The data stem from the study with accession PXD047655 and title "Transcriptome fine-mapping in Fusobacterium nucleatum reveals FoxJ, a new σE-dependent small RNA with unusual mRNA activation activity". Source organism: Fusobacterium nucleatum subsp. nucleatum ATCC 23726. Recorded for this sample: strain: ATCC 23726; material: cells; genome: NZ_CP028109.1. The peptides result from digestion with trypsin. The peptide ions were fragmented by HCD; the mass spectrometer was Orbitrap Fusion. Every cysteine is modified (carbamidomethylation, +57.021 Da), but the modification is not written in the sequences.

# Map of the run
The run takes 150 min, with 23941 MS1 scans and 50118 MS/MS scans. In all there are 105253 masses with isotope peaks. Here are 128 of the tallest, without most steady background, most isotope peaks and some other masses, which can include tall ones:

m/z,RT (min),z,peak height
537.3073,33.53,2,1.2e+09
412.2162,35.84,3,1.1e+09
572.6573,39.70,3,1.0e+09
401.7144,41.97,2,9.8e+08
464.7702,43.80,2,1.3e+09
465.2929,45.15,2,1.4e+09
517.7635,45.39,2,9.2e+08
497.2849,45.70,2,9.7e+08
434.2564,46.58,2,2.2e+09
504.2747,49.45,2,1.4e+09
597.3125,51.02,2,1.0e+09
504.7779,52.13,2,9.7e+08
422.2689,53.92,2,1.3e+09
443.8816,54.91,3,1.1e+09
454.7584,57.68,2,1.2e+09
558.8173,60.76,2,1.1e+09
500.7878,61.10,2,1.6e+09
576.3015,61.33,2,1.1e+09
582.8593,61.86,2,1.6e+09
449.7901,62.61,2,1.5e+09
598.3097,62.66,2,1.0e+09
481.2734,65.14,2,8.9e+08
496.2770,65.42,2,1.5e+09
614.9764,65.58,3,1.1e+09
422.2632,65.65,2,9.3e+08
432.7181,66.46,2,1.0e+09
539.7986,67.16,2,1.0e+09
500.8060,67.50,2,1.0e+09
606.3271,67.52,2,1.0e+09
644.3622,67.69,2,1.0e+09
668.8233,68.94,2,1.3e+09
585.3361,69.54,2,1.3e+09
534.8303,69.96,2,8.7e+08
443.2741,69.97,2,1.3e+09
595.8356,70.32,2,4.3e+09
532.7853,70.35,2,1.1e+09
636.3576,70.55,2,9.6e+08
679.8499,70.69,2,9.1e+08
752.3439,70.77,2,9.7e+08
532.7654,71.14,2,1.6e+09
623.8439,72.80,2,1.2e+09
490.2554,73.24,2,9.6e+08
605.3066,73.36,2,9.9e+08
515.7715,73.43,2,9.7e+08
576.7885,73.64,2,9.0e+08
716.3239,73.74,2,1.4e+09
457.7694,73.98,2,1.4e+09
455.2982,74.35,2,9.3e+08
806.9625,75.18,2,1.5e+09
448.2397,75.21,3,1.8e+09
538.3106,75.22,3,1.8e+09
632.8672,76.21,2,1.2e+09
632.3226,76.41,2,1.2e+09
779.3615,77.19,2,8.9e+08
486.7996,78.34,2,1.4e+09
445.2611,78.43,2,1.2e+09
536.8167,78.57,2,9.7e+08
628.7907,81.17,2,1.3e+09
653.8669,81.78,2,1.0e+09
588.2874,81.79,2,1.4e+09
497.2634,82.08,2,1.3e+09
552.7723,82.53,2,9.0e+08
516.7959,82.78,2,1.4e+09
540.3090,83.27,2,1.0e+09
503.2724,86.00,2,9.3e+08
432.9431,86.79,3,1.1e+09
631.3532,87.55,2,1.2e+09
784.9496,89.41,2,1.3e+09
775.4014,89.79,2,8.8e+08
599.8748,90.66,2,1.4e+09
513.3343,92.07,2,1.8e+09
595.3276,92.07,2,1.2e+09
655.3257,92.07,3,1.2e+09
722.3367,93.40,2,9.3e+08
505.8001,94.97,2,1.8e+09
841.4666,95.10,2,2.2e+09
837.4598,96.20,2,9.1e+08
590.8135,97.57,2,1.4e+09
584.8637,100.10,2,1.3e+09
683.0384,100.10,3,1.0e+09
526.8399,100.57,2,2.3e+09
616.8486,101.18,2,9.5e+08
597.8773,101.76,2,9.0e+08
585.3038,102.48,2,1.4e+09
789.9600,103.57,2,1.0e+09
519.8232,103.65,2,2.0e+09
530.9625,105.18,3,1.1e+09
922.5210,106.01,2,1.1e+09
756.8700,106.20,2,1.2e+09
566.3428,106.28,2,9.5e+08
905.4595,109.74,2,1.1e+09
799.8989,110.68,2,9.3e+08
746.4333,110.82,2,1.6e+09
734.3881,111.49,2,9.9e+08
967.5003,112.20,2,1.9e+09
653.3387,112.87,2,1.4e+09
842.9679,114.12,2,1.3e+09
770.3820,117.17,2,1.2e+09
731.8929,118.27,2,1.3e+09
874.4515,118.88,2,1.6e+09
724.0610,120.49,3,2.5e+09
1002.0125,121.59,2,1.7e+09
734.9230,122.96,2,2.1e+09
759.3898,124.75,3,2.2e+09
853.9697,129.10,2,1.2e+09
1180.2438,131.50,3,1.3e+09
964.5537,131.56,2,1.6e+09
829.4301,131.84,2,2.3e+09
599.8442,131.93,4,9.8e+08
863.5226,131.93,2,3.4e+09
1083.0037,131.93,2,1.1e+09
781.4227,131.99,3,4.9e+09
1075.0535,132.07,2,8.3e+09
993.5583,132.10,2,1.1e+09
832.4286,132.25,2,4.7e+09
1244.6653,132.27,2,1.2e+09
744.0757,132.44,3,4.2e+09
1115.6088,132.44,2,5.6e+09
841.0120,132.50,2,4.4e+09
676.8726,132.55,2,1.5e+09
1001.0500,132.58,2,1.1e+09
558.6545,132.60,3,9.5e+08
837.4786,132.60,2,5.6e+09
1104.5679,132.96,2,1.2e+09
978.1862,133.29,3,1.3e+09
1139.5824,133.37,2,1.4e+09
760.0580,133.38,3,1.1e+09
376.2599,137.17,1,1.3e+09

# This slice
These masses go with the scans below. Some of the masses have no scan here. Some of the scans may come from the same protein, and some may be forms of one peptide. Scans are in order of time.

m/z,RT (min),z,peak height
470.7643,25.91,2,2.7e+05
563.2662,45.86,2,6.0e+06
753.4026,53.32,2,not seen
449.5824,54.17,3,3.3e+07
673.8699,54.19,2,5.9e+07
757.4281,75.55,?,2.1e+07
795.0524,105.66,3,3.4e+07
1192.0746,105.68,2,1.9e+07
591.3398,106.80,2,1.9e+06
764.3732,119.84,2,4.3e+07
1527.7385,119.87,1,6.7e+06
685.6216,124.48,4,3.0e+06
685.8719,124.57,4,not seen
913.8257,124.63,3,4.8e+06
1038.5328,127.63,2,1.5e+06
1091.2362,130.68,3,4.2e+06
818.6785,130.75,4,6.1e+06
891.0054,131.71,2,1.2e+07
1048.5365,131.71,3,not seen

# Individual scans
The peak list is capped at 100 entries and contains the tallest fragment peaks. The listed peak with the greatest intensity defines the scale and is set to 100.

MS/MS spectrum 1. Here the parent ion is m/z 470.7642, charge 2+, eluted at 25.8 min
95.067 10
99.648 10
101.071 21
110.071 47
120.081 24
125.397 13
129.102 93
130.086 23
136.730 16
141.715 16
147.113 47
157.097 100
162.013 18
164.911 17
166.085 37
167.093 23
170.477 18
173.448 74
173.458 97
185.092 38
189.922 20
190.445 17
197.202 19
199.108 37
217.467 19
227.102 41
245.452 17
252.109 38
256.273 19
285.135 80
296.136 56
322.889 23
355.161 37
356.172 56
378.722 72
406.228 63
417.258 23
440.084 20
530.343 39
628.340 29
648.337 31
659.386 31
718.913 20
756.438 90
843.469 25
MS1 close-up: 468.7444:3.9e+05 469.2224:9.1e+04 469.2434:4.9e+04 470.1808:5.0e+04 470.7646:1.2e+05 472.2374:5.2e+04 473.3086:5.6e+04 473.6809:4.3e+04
Assignment: PSPEINRK (0.99)
Source protein: M18 family aminopeptidase (HMPREF0397_1392, D5RDV7)
Matched peaks:
147.113: y1
417.258: y3
530.343: y4
659.386: y5
756.438: y6
378.722: y6^2+
843.469: y7
185.092: b2
129.102: y1-H2O
130.086: y1-NH3
157.097: a2

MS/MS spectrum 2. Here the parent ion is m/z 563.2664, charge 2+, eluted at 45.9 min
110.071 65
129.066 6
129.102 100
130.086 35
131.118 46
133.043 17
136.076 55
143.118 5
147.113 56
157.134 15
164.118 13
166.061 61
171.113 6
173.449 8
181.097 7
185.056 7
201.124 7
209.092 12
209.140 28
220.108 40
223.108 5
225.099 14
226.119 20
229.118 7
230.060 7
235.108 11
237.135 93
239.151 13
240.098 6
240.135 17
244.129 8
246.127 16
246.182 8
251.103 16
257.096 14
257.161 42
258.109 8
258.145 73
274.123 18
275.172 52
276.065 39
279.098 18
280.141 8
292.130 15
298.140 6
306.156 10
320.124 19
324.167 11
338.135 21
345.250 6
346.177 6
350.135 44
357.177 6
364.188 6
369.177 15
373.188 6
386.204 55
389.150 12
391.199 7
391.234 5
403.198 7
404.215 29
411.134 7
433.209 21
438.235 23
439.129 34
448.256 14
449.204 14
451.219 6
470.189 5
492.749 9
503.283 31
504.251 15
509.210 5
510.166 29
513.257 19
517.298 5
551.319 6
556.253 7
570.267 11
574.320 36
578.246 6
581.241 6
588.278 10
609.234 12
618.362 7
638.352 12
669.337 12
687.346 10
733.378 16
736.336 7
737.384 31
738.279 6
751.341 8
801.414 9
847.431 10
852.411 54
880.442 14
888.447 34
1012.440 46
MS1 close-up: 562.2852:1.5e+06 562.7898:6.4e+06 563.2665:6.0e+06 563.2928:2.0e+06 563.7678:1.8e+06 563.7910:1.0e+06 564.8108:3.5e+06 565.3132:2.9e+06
Assignment: ICDYAVEQK (0.99)
Source protein: Galactose-1-phosphate uridylyltransferase (galT, Q8RHC9)
Matched peaks:
147.113: y1
275.172: y2
404.215: y3
503.283: y4
574.320: y5
737.384: y6
852.411: y7
1012.440: y8
274.123: b2
389.150: b3
129.102: y1-H2O
130.086: y1-NH3
257.161: y2-H2O
258.145: y2-NH3
386.204: y3-H2O
246.127: a2
350.135: internal DYA
357.177: internal VEQ
439.129: internal CDY
449.204: internal DYAV
510.166: internal CDYA
133.043: immonium C(cam)
136.076: immonium Y
Further peaks fit a co-eluting peptide: VHSYSLYQK [z=2] - b2 237.135, b3 324.167, y3 438.235, y4 551.319, y5 638.352, b6 687.346, y6 801.414, y7 888.447

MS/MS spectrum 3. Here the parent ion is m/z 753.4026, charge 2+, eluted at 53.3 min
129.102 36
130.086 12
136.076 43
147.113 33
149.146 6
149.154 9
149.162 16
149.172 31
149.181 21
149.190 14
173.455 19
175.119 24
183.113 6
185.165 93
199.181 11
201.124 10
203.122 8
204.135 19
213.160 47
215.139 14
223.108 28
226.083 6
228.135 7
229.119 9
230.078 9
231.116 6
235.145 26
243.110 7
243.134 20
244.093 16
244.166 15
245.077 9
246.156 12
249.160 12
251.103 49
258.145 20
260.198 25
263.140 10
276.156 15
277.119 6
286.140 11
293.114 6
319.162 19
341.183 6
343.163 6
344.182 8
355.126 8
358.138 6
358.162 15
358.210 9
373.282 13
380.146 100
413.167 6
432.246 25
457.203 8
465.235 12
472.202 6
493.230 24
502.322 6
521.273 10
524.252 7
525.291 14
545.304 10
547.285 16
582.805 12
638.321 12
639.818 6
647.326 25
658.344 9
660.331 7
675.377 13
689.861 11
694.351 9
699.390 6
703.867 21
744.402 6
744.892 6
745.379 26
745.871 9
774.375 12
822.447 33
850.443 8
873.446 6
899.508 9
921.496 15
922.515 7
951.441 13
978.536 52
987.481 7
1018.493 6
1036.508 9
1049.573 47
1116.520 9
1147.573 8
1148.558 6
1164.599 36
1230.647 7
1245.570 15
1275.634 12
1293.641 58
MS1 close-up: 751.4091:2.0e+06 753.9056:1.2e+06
Assignment: VLEDAGVFKRDEK (0.99)
Source protein: Galactose-1-phosphate uridylyltransferase (galT, Q8RHC9)
Matched peaks:
147.113: y1
276.156: y2
547.285: y4
675.377: y5
822.447: y6
978.536: y8
1049.573: y9
525.291: y9^2+
1164.599: y10
582.805: y10^2+
1293.641: y11
647.326: y11^2+
703.867: y12^2+
213.160: b2
1230.647: b11
129.102: y1-H2O
130.086: y1-NH3
258.145: y2-H2O
1147.573: y10-NH3
1275.634: y11-H2O
638.321: y11-H2O^2+
185.165: a2
744.402: precursor-H2O^2+
744.892: precursor-NH3^2+
228.135: internal AGV
244.093: internal DAG
343.163: internal DAGV
358.162: internal LED

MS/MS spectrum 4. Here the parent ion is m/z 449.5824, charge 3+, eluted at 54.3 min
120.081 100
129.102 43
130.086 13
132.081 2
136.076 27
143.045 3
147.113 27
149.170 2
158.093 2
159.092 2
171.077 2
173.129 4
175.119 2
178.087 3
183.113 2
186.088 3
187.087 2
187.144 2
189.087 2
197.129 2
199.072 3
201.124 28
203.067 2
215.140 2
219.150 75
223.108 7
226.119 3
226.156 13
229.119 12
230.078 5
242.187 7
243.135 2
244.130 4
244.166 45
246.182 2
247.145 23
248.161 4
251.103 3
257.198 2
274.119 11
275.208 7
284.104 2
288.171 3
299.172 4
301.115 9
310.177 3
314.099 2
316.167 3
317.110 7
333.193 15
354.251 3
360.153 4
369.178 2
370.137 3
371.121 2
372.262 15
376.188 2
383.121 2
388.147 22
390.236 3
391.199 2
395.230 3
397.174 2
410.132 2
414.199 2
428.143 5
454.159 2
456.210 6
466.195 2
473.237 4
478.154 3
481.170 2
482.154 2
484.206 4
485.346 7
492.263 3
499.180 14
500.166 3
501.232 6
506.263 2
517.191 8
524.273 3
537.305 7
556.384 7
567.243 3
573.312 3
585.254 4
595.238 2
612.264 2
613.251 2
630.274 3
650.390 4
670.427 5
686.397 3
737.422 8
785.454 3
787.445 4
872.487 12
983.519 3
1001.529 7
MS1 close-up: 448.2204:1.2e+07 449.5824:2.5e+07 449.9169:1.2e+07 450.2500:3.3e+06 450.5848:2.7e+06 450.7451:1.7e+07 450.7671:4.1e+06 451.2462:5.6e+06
Assignment: VFVESDNALKPK (0.99)
Source protein: M18 family aminopeptidase (HMPREF0397_1392, D5RDV7)
Matched peaks:
147.113: y1
244.166: y2
372.262: y3
485.346: y4
556.384: y5
670.427: y6
785.454: y7
872.487: y8
1001.529: y9
247.145: b2
129.102: y1-H2O
130.086: y1-NH3
226.156: y2-H2O
354.251: y3-H2O
983.519: y9-H2O
492.263: y9-H2O^2+
219.150: a2
158.093: internal NA-CO
186.088: internal NA
201.124: internal VE-CO
203.067: internal SD
229.119: internal VE
230.078: internal DN
242.187: internal LK
299.172: internal NAL
301.115: internal DNA
317.110: internal SDN
376.188: internal FVE
388.147: internal SDNA
414.199: internal DNAL
120.081: immonium F

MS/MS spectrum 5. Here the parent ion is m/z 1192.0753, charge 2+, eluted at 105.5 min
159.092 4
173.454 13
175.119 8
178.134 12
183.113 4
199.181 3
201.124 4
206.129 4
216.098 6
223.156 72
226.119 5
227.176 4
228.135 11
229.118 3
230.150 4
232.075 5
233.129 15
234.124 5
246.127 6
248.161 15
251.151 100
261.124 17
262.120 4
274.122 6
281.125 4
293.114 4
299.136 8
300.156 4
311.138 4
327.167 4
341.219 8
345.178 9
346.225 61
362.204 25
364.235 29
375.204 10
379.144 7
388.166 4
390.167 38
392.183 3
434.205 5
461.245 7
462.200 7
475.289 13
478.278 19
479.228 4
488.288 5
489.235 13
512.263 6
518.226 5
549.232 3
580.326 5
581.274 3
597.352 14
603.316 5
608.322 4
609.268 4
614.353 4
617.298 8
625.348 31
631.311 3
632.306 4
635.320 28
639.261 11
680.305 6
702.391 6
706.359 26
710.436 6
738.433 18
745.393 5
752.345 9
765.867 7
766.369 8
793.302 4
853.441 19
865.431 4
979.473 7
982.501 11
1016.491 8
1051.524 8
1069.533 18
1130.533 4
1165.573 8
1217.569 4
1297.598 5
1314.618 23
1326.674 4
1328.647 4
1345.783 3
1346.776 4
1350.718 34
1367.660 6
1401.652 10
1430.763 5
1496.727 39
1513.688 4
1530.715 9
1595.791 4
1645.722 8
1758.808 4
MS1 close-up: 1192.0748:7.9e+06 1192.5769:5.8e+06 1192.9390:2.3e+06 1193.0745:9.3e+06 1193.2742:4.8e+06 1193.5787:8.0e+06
Assignment: HLINFIDESPSNYFACINTK (0.99)
Source protein: M18 family aminopeptidase (HMPREF0397_1392, D5RDV7)
Matched peaks:
248.161: y2
362.204: y3
475.289: y4
635.320: y5
706.359: y6
1016.491: y8
1130.533: y9
1217.569: y10
1314.618: y11
1401.652: y12
1645.722: y14
1758.808: y15
251.151: b2
364.235: b3
478.278: b4
625.348: b5
738.433: b6
982.501: b8
1069.533: b9
1367.660: b12
1530.715: b13
765.867: b13^2+
230.150: y2-H2O
345.178: y3-NH3
1297.598: y11-NH3
346.225: b3-H2O
608.322: b5-NH3
1051.524: b9-H2O
1513.688: b13-NH3
223.156: a2
597.352: a5
710.436: a6
199.181: internal LI-CO
201.124: internal ID-CO
216.098: internal NT
227.176: internal LI
228.135: internal IN
229.118: internal ID
232.075: internal AC
234.124: internal NF-CO
246.127: internal CI-CO
262.120: internal NF
274.122: internal CI
281.125: internal PSN-H2O
299.136: internal PSN
311.138: internal YF
341.219: internal LIN
375.204: internal INF
379.144: internal FAC
388.166: internal CIN
462.200: internal PSNY
488.288: internal LINF
609.268: internal PSNYF
680.305: internal PSNYFA
766.369: b13^2+ isotope

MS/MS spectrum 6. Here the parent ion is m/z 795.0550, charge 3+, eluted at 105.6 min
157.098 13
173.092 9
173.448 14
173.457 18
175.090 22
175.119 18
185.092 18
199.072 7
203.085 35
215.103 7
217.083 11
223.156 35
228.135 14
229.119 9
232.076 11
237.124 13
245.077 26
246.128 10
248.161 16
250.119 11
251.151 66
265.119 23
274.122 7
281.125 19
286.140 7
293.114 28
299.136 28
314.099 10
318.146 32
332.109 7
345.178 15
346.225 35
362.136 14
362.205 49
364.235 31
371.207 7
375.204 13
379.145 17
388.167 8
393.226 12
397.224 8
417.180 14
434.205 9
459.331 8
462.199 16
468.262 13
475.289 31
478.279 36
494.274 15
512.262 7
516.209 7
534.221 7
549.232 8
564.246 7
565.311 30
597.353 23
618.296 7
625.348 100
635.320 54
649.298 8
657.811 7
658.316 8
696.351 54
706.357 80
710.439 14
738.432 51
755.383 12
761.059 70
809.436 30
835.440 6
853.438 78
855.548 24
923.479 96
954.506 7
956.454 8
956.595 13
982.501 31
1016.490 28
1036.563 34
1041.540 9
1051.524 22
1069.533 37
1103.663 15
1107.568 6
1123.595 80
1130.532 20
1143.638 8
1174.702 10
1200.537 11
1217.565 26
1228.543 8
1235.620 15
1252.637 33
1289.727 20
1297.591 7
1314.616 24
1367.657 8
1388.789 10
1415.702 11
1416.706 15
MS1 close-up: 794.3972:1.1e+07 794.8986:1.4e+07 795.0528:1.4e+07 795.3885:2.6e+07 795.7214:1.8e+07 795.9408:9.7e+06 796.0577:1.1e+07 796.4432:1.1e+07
Same neutral mass as scan 5, in a different charge state and at about the same time. The peaks in common include scan 5's y3, y4, y5, y6, y8, y9, y10 and y11.
Assignment: HLINFIDESPSNYFACINTK (0.99)
Source protein: M18 family aminopeptidase (HMPREF0397_1392, D5RDV7)
Matched peaks:
248.161: y2
362.205: y3
475.289: y4
635.320: y5
706.357: y6
1016.490: y8
1130.532: y9
1217.565: y10
1314.616: y11
657.811: y11^2+
251.151: b2
364.235: b3
478.279: b4
625.348: b5
738.432: b6
982.501: b8
1069.533: b9
1367.657: b12
345.178: y3-NH3
173.092: y3-NH3^2+
618.296: y5-NH3
1200.537: y10-NH3
1297.591: y11-NH3
649.298: y11-NH3^2+
346.225: b3-H2O
1051.524: b9-H2O
1235.620: b11-H2O
223.156: a2
597.353: a5
710.439: a6
954.506: a8
1041.540: a9
157.098: internal SP-CO
185.092: internal SP
199.072: internal ES-H2O
217.083: internal ES
228.135: internal IN
229.119: internal ID
232.076: internal AC
245.077: internal DE
246.128: internal CI-CO
274.122: internal CI
281.125: internal PSN-H2O
299.136: internal PSN
314.099: internal DES-H2O
332.109: internal DES
375.204: internal INF
379.145: internal FAC
388.167: internal CIN
462.199: internal PSNY
658.316: y11^2+ isotope
Further peaks fit a co-eluting peptide: AMVDAFTPIWALKK [z=2] - b2 203.085, b4 417.180, y4 459.331, y7 855.548, y8 956.595, y9 1103.663, y10 1174.702, y11 1289.727, y12 1388.789

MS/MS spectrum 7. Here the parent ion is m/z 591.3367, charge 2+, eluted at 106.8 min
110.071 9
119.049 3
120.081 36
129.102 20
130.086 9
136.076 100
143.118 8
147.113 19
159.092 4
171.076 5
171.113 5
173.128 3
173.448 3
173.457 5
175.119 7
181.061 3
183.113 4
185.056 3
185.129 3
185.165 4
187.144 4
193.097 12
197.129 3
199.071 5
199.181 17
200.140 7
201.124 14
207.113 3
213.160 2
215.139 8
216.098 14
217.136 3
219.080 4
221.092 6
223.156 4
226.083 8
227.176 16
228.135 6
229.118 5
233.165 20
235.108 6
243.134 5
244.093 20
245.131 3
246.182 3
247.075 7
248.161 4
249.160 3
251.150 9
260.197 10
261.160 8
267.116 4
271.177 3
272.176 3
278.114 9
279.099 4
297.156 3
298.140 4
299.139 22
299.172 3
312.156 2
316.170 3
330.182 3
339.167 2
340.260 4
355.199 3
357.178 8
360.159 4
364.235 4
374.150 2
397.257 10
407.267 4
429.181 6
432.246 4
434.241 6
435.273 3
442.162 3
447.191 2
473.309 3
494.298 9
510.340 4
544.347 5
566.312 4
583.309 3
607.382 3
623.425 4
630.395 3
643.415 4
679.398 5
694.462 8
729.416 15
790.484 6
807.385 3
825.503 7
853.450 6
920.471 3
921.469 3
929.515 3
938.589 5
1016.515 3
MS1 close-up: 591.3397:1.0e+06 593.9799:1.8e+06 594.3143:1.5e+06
Assignment: NELMALLHLK (0.90)
Source protein: Galactose-1-phosphate uridylyltransferase (galT, Q8RHC9)
Matched peaks:
147.113: y1
260.197: y2
397.257: y3
510.340: y4
623.425: y5
694.462: y6
825.503: y7
938.589: y8
244.093: b2
357.178: b3
129.102: y1-H2O
130.086: y1-NH3
226.083: b2-H2O
339.167: b3-H2O
216.098: a2
110.071: immonium H
Further peaks fit a co-eluting peptide: YYDMISFLK [z=2] - y3 407.267, b3 442.162, y4 494.298, y5 607.382, y7 853.450, y8 1016.515

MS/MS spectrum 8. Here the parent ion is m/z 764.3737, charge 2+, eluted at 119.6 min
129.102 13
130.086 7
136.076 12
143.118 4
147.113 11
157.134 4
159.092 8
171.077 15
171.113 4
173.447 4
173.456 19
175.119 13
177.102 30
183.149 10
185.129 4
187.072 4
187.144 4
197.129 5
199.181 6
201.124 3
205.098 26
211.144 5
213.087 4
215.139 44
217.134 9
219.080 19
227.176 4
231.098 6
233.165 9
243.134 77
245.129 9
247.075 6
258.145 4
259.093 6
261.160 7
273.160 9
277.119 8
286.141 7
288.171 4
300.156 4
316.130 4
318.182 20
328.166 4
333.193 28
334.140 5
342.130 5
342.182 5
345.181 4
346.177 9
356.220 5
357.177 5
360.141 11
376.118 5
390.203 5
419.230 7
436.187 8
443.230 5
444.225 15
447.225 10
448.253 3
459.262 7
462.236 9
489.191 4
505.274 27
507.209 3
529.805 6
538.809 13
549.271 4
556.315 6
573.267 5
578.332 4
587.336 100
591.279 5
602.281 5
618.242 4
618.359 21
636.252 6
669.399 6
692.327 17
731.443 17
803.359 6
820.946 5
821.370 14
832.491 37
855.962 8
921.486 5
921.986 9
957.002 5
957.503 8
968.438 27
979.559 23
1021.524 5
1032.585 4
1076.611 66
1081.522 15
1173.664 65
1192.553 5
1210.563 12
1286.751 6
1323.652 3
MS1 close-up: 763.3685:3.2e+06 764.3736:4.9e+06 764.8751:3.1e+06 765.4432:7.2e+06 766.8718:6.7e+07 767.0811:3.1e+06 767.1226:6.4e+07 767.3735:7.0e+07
Assignment: GFIELFETEEWK (0.99)
Source protein: M18 family aminopeptidase (HMPREF0397_1392, D5RDV7)
Matched peaks:
147.113: y1
333.193: y2
462.236: y3
591.279: y4
692.327: y5
821.370: y6
968.438: y7
1081.522: y8
1210.563: y9
1323.652: y10
205.098: b2
318.182: b3
447.225: b4
129.102: y1-H2O
130.086: y1-NH3
444.225: y3-H2O
573.267: y4-H2O
803.359: y6-H2O
1192.553: y9-H2O
177.102: a2
419.230: a4
342.130: internal ETE-H2O
356.220: internal IEL
360.141: internal ETE
390.203: internal FIE
507.209: internal FETE
159.092: immonium W

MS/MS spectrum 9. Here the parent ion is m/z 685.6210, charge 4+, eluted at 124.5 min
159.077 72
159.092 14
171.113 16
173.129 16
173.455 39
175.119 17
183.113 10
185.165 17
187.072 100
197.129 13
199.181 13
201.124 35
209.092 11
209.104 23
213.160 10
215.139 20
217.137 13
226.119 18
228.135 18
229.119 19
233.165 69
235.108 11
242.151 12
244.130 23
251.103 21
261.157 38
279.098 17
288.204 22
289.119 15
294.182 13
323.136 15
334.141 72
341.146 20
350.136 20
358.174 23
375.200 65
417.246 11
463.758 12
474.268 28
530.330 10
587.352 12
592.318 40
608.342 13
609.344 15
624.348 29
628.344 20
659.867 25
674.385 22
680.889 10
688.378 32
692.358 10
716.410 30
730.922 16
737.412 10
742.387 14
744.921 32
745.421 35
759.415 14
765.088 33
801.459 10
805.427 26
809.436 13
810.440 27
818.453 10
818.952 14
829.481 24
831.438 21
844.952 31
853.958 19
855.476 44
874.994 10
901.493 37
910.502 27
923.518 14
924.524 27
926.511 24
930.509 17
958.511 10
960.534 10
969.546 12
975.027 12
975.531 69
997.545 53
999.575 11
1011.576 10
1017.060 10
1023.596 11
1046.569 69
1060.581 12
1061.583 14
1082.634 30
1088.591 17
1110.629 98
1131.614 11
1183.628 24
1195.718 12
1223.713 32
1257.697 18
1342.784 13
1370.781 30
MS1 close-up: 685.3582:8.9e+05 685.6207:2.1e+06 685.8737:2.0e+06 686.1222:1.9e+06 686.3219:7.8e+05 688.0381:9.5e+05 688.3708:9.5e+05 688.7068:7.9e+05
Assignment: GEFISVGRLDNLAALHAGLMSLVNNK (0.90)
Source protein: M18 family aminopeptidase (HMPREF0397_1392, D5RDV7)
Matched peaks:
261.157: y2
375.200: y3
474.268: y4
587.352: y5
294.182: y5^2+
674.385: y6
805.427: y7
975.531: y9
1046.569: y10
1183.628: y11
592.318: y11^2+
765.088: y22^3+
187.072: b2
334.141: b3
244.130: y2-NH3
358.174: y3-NH3
958.511: y9-NH3
1017.060: y19-NH3^2+
159.077: a2
242.151: internal AGL

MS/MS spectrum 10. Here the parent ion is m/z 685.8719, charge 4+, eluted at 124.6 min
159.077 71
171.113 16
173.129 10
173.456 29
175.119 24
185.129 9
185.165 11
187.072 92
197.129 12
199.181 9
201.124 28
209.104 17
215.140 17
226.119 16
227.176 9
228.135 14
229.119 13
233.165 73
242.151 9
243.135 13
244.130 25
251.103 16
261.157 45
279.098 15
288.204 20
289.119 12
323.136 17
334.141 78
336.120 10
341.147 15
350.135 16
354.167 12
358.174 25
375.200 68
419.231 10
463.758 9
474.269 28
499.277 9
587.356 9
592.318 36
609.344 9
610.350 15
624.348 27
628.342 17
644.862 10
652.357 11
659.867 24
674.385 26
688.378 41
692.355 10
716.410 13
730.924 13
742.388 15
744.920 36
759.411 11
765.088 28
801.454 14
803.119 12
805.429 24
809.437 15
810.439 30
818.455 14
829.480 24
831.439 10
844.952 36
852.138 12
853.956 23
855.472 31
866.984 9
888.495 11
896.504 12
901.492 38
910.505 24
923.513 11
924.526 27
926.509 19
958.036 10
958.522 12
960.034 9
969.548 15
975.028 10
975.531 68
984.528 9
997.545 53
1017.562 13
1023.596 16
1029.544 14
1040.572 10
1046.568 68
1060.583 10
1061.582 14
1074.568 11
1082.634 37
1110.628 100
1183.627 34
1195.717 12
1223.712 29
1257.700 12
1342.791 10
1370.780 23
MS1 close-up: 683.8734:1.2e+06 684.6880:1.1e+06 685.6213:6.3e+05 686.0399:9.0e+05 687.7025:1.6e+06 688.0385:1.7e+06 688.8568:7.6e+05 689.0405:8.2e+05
Assignment: GEFISVGRLDNLAALHAGLMSLVNNK selected as M+1 (0.95)
Source protein: M18 family aminopeptidase (HMPREF0397_1392, D5RDV7)
Matched peaks:
261.157: y2
375.200: y3
474.269: y4
587.356: y5
674.385: y6
805.429: y7
975.531: y9
1046.568: y10
1183.627: y11
592.318: y11^2+
765.088: y22^3+
187.072: b2
334.141: b3
1074.568: b10
244.130: y2-NH3
358.174: y3-NH3
901.492: y8-NH3
1029.544: y10-NH3
159.077: a2
242.151: internal AGL

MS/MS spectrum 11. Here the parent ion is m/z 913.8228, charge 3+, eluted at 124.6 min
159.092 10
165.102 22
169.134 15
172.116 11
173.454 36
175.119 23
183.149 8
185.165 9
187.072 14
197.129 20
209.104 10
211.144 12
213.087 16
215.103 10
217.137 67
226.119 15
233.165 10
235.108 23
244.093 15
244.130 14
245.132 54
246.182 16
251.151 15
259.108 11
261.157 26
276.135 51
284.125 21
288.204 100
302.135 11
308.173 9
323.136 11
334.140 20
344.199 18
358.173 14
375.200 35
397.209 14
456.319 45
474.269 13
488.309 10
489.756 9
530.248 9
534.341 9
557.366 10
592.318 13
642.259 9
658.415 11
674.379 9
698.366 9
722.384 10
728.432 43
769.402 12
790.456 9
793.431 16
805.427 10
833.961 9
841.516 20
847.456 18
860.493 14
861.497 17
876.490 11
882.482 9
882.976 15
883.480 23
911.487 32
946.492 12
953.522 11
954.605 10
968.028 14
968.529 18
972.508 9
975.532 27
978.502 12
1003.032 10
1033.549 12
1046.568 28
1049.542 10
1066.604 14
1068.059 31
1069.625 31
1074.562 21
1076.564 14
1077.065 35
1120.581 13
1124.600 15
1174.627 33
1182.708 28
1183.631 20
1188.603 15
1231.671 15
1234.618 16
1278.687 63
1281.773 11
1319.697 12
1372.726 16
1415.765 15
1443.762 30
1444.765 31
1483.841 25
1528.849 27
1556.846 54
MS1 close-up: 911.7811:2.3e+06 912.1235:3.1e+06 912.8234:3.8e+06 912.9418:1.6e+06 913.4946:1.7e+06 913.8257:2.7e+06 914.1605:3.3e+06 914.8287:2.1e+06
Same neutral mass as scan 9, at another charge and at about the same time. The peaks in common include scan 9's y3, y4, y6, y7, y9, y10, y11 and y11^2+.
Assignment: GEFISVGRLDNLAALHAGLMSLVNNK (0.99)
Source protein: M18 family aminopeptidase (HMPREF0397_1392, D5RDV7)
Matched peaks:
261.157: y2
375.200: y3
474.269: y4
674.379: y6
805.427: y7
975.532: y9
1046.568: y10
1183.631: y11
592.318: y11^2+
187.072: b2
334.140: b3
1074.562: b10
1188.603: b11
1372.726: b13
1443.762: b14
722.384: b14^2+
1556.846: b15
847.456: b16^2+
882.976: b17^2+
911.487: b18^2+
968.028: b19^2+
1033.549: b20^2+
1077.065: b21^2+
244.130: y2-NH3
358.173: y3-NH3
1068.059: b21-H2O^2+
1124.600: b22-H2O^2+
1174.627: b23-NH3^2+
1415.765: a14
1528.849: a15
883.480: b17^2+ isotope
968.529: b19^2+ isotope
1444.765: b14 isotope

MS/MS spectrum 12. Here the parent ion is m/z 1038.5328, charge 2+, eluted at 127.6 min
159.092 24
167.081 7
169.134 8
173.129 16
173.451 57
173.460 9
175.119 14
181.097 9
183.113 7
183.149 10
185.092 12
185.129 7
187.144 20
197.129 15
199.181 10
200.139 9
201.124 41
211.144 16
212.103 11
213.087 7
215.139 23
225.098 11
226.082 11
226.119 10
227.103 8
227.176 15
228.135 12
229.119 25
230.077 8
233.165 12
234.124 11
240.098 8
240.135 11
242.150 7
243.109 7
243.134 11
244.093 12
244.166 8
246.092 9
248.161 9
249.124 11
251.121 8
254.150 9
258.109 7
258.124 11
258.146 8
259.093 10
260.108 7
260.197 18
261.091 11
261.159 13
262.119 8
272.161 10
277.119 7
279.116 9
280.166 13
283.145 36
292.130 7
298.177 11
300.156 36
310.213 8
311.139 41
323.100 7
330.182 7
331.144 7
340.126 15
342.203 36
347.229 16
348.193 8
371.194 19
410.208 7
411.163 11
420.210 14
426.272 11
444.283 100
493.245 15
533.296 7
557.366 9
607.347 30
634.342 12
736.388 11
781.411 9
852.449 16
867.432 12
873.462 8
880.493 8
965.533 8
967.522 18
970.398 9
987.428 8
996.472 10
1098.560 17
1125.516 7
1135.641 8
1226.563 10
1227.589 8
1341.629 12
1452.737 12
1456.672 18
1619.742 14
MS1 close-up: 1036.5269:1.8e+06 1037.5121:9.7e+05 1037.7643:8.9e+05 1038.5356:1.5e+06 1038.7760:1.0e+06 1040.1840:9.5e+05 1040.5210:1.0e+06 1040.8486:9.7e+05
Assignment: YFVTIN[Deamidated]DSGIIAFTIGSEK (0.90)
Source protein: M18 family aminopeptidase (HMPREF0397_1392, D5RDV7)
Matched peaks:
420.210: y4
533.296: y5
634.342: y6
781.411: y7
852.449: y8
965.533: y9
1135.641: y11
1452.737: y14
311.139: b2
410.208: b3
258.146: y2-H2O
493.245: b4-H2O
283.145: a2

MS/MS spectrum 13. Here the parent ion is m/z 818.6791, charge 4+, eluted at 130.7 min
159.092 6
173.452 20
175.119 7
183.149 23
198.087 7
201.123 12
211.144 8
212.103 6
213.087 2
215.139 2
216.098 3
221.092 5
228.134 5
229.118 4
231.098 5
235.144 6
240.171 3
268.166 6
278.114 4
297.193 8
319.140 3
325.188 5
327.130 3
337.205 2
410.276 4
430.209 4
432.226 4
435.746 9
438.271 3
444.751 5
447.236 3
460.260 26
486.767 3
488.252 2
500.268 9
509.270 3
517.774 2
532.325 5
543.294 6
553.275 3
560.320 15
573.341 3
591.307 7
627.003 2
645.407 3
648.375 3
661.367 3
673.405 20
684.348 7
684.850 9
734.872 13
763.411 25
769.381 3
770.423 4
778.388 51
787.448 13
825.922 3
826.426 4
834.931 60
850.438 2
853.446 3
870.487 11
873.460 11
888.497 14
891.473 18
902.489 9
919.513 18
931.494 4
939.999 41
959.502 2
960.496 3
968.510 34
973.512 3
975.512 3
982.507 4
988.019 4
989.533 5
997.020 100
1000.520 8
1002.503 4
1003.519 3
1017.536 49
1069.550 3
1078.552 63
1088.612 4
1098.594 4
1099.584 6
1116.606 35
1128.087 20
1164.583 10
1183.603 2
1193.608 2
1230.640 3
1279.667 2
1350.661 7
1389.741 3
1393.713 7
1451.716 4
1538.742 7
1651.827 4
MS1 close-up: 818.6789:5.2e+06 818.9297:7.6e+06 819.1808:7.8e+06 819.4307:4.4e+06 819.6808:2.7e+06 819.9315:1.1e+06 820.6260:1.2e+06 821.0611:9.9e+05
Assignment: KGFNILNTEVYGGPILSTWFDRPLSFSGR (0.99)
Source protein: M18 family aminopeptidase (HMPREF0397_1392, D5RDV7)
Matched peaks:
175.119: y1
553.275: y5
763.411: y7
919.513: y8
460.260: y8^2+
517.774: y9^2+
591.307: y10^2+
684.348: y11^2+
734.872: y12^2+
778.388: y13^2+
834.931: y14^2+
891.473: y15^2+
939.999: y16^2+
627.003: y16^3+
968.510: y17^2+
997.020: y18^2+
1078.552: y19^2+
1128.087: y20^2+
447.236: b4
560.320: b5
673.405: b6
337.205: b6^2+
787.448: b7
888.497: b8
444.751: b8^2+
1017.536: b9
509.270: b9^2+
1116.606: b10
1279.667: b11
1393.713: b13
902.489: b17^2+
1164.583: y10-NH3
1350.661: y11-NH3
1451.716: y12-NH3
1538.742: y13-NH3
769.381: y13-H2O^2+
1651.827: y14-NH3
825.922: y14-H2O^2+
931.494: y16-NH3^2+
959.502: y17-H2O^2+
988.019: y18-H2O^2+
1069.550: y19-H2O^2+
1183.603: y21-H2O^2+
430.209: b4-NH3
543.294: b5-NH3
770.423: b7-NH3
870.487: b8-H2O
435.746: b8-H2O^2+
1000.520: b9-NH3
500.268: b9-H2O^2+
1098.594: b10-H2O
1099.584: b10-NH3
532.325: a5
645.407: a6
1088.612: a10
183.149: internal PI-CO
198.087: internal NT-H2O
201.123: internal LS
211.144: internal PI
212.103: internal GGP
213.087: internal TE-H2O
216.098: internal NT
221.092: internal YG
228.134: internal NI
229.118: internal EV
231.098: internal TE
268.166: internal GPI
278.114: internal YGG
319.140: internal GFN
325.188: internal GGPI
432.226: internal GFNI
488.252: internal LSTW
159.092: immonium W
684.850: y11^2+ isotope
826.426: y14-H2O^2+ isotope

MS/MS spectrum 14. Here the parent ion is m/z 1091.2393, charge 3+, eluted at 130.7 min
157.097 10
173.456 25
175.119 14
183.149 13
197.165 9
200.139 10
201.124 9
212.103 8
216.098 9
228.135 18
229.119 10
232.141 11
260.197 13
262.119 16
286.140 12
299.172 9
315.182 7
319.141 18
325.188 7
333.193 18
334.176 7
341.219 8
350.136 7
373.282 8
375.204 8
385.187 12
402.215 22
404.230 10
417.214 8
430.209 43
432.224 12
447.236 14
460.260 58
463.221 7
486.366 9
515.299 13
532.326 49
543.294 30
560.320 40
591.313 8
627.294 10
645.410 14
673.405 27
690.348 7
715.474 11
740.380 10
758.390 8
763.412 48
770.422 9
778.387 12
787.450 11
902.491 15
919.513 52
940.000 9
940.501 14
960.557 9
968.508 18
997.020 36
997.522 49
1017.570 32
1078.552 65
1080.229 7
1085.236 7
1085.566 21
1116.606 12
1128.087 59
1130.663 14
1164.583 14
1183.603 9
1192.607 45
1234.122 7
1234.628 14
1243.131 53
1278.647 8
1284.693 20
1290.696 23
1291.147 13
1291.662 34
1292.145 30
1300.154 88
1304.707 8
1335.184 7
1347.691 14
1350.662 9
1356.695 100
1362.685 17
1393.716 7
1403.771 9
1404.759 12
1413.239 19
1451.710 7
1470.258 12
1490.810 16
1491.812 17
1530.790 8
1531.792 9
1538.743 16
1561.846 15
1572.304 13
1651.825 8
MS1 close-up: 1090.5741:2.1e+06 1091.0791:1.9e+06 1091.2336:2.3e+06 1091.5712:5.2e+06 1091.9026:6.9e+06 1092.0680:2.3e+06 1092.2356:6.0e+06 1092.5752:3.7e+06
The same neutral mass as scan 13, at another charge and at about the same time. Shared peaks include scan 13's y8^2+, y10^2+, y13^2+, y16^2+, y17^2+, y18^2+, y19^2+ and y20^2+.
Assignment: KGFNILNTEVYGGPILSTWFDRPLSFSGR (0.99)
Source protein: M18 family aminopeptidase (HMPREF0397_1392, D5RDV7)
Matched peaks:
175.119: y1
232.141: y2
763.412: y7
919.513: y8
460.260: y8^2+
591.313: y10^2+
778.387: y13^2+
940.000: y16^2+
968.508: y17^2+
997.020: y18^2+
1078.552: y19^2+
1128.087: y20^2+
1192.607: y21^2+
1243.131: y22^2+
1300.154: y23^2+
1356.695: y24^2+
1413.239: y25^2+
1470.258: y26^2+
1572.304: y28^2+
333.193: b3
447.236: b4
560.320: b5
673.405: b6
787.450: b7
1116.606: b10
1393.716: b13
902.491: b17^2+
1164.583: y10-NH3
1350.662: y11-NH3
1451.710: y12-NH3
1538.743: y13-NH3
1651.825: y14-NH3
1183.603: y21-H2O^2+
1234.122: y22-H2O^2+
1234.628: y22-NH3^2+
1291.147: y23-H2O^2+
1347.691: y24-H2O^2+
315.182: b3-H2O
430.209: b4-NH3
543.294: b5-NH3
770.422: b7-NH3
532.326: a5
645.410: a6
1085.236: precursor-H2O^3+
1085.566: precursor-NH3^3+
200.139: internal NI-CO
201.124: internal LS
212.103: internal GGP
216.098: internal NT
228.135: internal NI
229.119: internal EV
262.119: internal FN
319.141: internal GFN
325.188: internal GGPI
341.219: internal NIL
375.204: internal FNI
432.224: internal GFNI
940.501: y16^2+ isotope
997.522: y18^2+ isotope

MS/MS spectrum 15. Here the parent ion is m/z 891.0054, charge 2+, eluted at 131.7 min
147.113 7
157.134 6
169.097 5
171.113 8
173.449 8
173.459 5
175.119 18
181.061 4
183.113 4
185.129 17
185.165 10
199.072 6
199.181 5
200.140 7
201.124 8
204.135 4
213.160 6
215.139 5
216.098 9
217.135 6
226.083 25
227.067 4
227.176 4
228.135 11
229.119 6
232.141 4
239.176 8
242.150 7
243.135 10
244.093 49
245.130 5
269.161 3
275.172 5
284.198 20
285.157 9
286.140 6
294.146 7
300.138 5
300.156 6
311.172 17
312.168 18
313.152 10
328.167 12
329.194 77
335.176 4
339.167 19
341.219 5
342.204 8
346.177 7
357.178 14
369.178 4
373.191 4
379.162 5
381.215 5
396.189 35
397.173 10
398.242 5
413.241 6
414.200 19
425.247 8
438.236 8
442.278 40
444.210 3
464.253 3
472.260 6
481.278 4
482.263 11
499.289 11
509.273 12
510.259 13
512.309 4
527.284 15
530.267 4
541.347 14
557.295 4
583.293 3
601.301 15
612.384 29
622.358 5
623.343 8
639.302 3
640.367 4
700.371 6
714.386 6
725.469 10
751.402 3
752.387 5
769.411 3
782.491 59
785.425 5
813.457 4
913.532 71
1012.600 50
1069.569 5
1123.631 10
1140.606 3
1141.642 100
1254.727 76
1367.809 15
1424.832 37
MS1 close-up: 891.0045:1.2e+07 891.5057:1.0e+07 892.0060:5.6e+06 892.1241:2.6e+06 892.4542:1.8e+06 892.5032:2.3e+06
Assignment: ENIGLIEVMGLAVLPGR (0.99)
Source protein: Galactose-1-phosphate uridylyltransferase (galT, Q8RHC9)
Matched peaks:
175.119: y1
232.141: y2
329.194: y3
442.278: y4
541.347: y5
612.384: y6
725.469: y7
782.491: y8
913.532: y9
1012.600: y10
1141.642: y11
1254.727: y12
1367.809: y13
1424.832: y14
244.093: b2
357.178: b3
414.200: b4
527.284: b5
640.367: b6
769.411: b7
312.168: y3-NH3
425.247: y4-NH3
1123.631: y11-H2O
226.083: b2-H2O
227.067: b2-NH3
339.167: b3-H2O
396.189: b4-H2O
397.173: b4-NH3
509.273: b5-H2O
510.259: b5-NH3
622.358: b6-H2O
623.343: b6-NH3
751.402: b7-H2O
752.387: b7-NH3
216.098: a2
499.289: a5
157.134: internal LA-CO
171.113: internal IG
185.129: internal LA
185.165: internal VL-CO
199.181: internal LI-CO
200.140: internal NI-CO
201.124: internal EV-CO
213.160: internal VL
215.139: internal IE-CO
227.176: internal LI
228.135: internal NI
229.119: internal EV
242.150: internal GLA
243.135: internal IE
284.198: internal IGL
285.157: internal NIG
341.219: internal GLAV
342.204: internal IEV
373.191: internal MGLA
398.242: internal NIGL
413.241: internal GLIE

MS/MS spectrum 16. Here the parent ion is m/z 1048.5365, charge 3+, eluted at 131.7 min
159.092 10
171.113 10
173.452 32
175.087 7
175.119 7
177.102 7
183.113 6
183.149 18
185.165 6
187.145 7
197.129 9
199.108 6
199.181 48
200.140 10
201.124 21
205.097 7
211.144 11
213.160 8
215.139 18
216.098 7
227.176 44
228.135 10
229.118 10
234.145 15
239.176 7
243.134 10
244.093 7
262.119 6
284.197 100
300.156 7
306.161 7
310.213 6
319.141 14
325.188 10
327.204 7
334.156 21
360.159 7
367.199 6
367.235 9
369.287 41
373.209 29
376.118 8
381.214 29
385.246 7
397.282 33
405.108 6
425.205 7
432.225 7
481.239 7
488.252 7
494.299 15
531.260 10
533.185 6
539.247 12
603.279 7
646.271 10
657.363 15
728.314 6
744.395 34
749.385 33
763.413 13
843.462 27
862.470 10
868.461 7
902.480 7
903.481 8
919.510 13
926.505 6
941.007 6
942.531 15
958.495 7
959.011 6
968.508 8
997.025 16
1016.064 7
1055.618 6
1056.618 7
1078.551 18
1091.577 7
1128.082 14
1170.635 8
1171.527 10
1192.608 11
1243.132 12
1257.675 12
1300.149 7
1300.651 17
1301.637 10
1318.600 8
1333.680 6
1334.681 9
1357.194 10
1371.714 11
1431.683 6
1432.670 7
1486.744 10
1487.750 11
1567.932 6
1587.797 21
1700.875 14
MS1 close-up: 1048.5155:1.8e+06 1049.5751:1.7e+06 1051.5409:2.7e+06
Against scan 13, the neutral mass is about 128.10 Da lighter. The peaks in common include scan 13's y1, y7, y8, y17^2+, y18^2+, y19^2+ and y20^2+. Shifted by that mass: that scan's b4 to 319.141 (b3 here), b5 to 432.225 (b4 here).
Assignment: GFNILNTEVYGGPILSTWFDRPLSFSGR (0.90)
Source protein: M18 family aminopeptidase (HMPREF0397_1392, D5RDV7)
Matched peaks:
175.119: y1
763.413: y7
919.510: y8
968.508: y17^2+
997.025: y18^2+
1078.551: y19^2+
1128.082: y20^2+
1192.608: y21^2+
1243.132: y22^2+
1300.149: y23^2+
205.097: b2
319.141: b3
432.225: b4
902.480: y8-NH3
177.102: a2
159.092: immonium W
1300.651: y23^2+ isotope

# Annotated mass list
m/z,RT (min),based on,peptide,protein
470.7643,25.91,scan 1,PSPEINRK,M18 family aminopeptidase (D5RDV7)
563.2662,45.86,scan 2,ICDYAVEQK,galT
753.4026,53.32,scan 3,VLEDAGVFKRDEK,galT
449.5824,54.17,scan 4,VFVESDNALKPK,M18 family aminopeptidase (D5RDV7)
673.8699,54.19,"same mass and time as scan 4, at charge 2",VFVESDNALKPK,M18 family aminopeptidase (D5RDV7)
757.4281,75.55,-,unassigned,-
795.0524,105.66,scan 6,HLINFIDESPSNYFACINTK,M18 family aminopeptidase (D5RDV7)
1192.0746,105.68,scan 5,HLINFIDESPSNYFACINTK,M18 family aminopeptidase (D5RDV7)
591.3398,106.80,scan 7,NELMALLHLK,galT
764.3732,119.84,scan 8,GFIELFETEEWK,M18 family aminopeptidase (D5RDV7)
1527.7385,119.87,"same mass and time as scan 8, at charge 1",GFIELFETEEWK,M18 family aminopeptidase (D5RDV7)
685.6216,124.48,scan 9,GEFISVGRLDNLAALHAGLMSLVNNK,M18 family aminopeptidase (D5RDV7)
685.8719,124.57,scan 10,GEFISVGRLDNLAALHAGLMSLVNNK selected as M+1,M18 family aminopeptidase (D5RDV7)
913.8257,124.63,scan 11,GEFISVGRLDNLAALHAGLMSLVNNK,M18 family aminopeptidase (D5RDV7)
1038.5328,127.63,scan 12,YFVTIN[Deamidated]DSGIIAFTIGSEK,M18 family aminopeptidase (D5RDV7)
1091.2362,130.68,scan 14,KGFNILNTEVYGGPILSTWFDRPLSFSGR,M18 family aminopeptidase (D5RDV7)
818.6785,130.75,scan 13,KGFNILNTEVYGGPILSTWFDRPLSFSGR,M18 family aminopeptidase (D5RDV7)
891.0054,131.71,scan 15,ENIGLIEVMGLAVLPGR,galT
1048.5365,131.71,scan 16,GFNILNTEVYGGPILSTWFDRPLSFSGR,M18 family aminopeptidase (D5RDV7)

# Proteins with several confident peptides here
- Scans 1, 4, 5, 6, 8, 9, 10, 11, 12, 13, 14 and 16: 8 peptides of M18 family aminopeptidase (HMPREF0397_1392, D5RDV7). These scans cover residues 9-28, 35-46, 53-71, 93-140 and 226-251 of its 429 residues.
- Scans 2, 3, 7 and 15: 4 peptides of Galactose-1-phosphate uridylyltransferase (galT, Q8RHC9). These scans cover residues 30-39, 61-69, 397-413 and 481-493 of its 509 residues.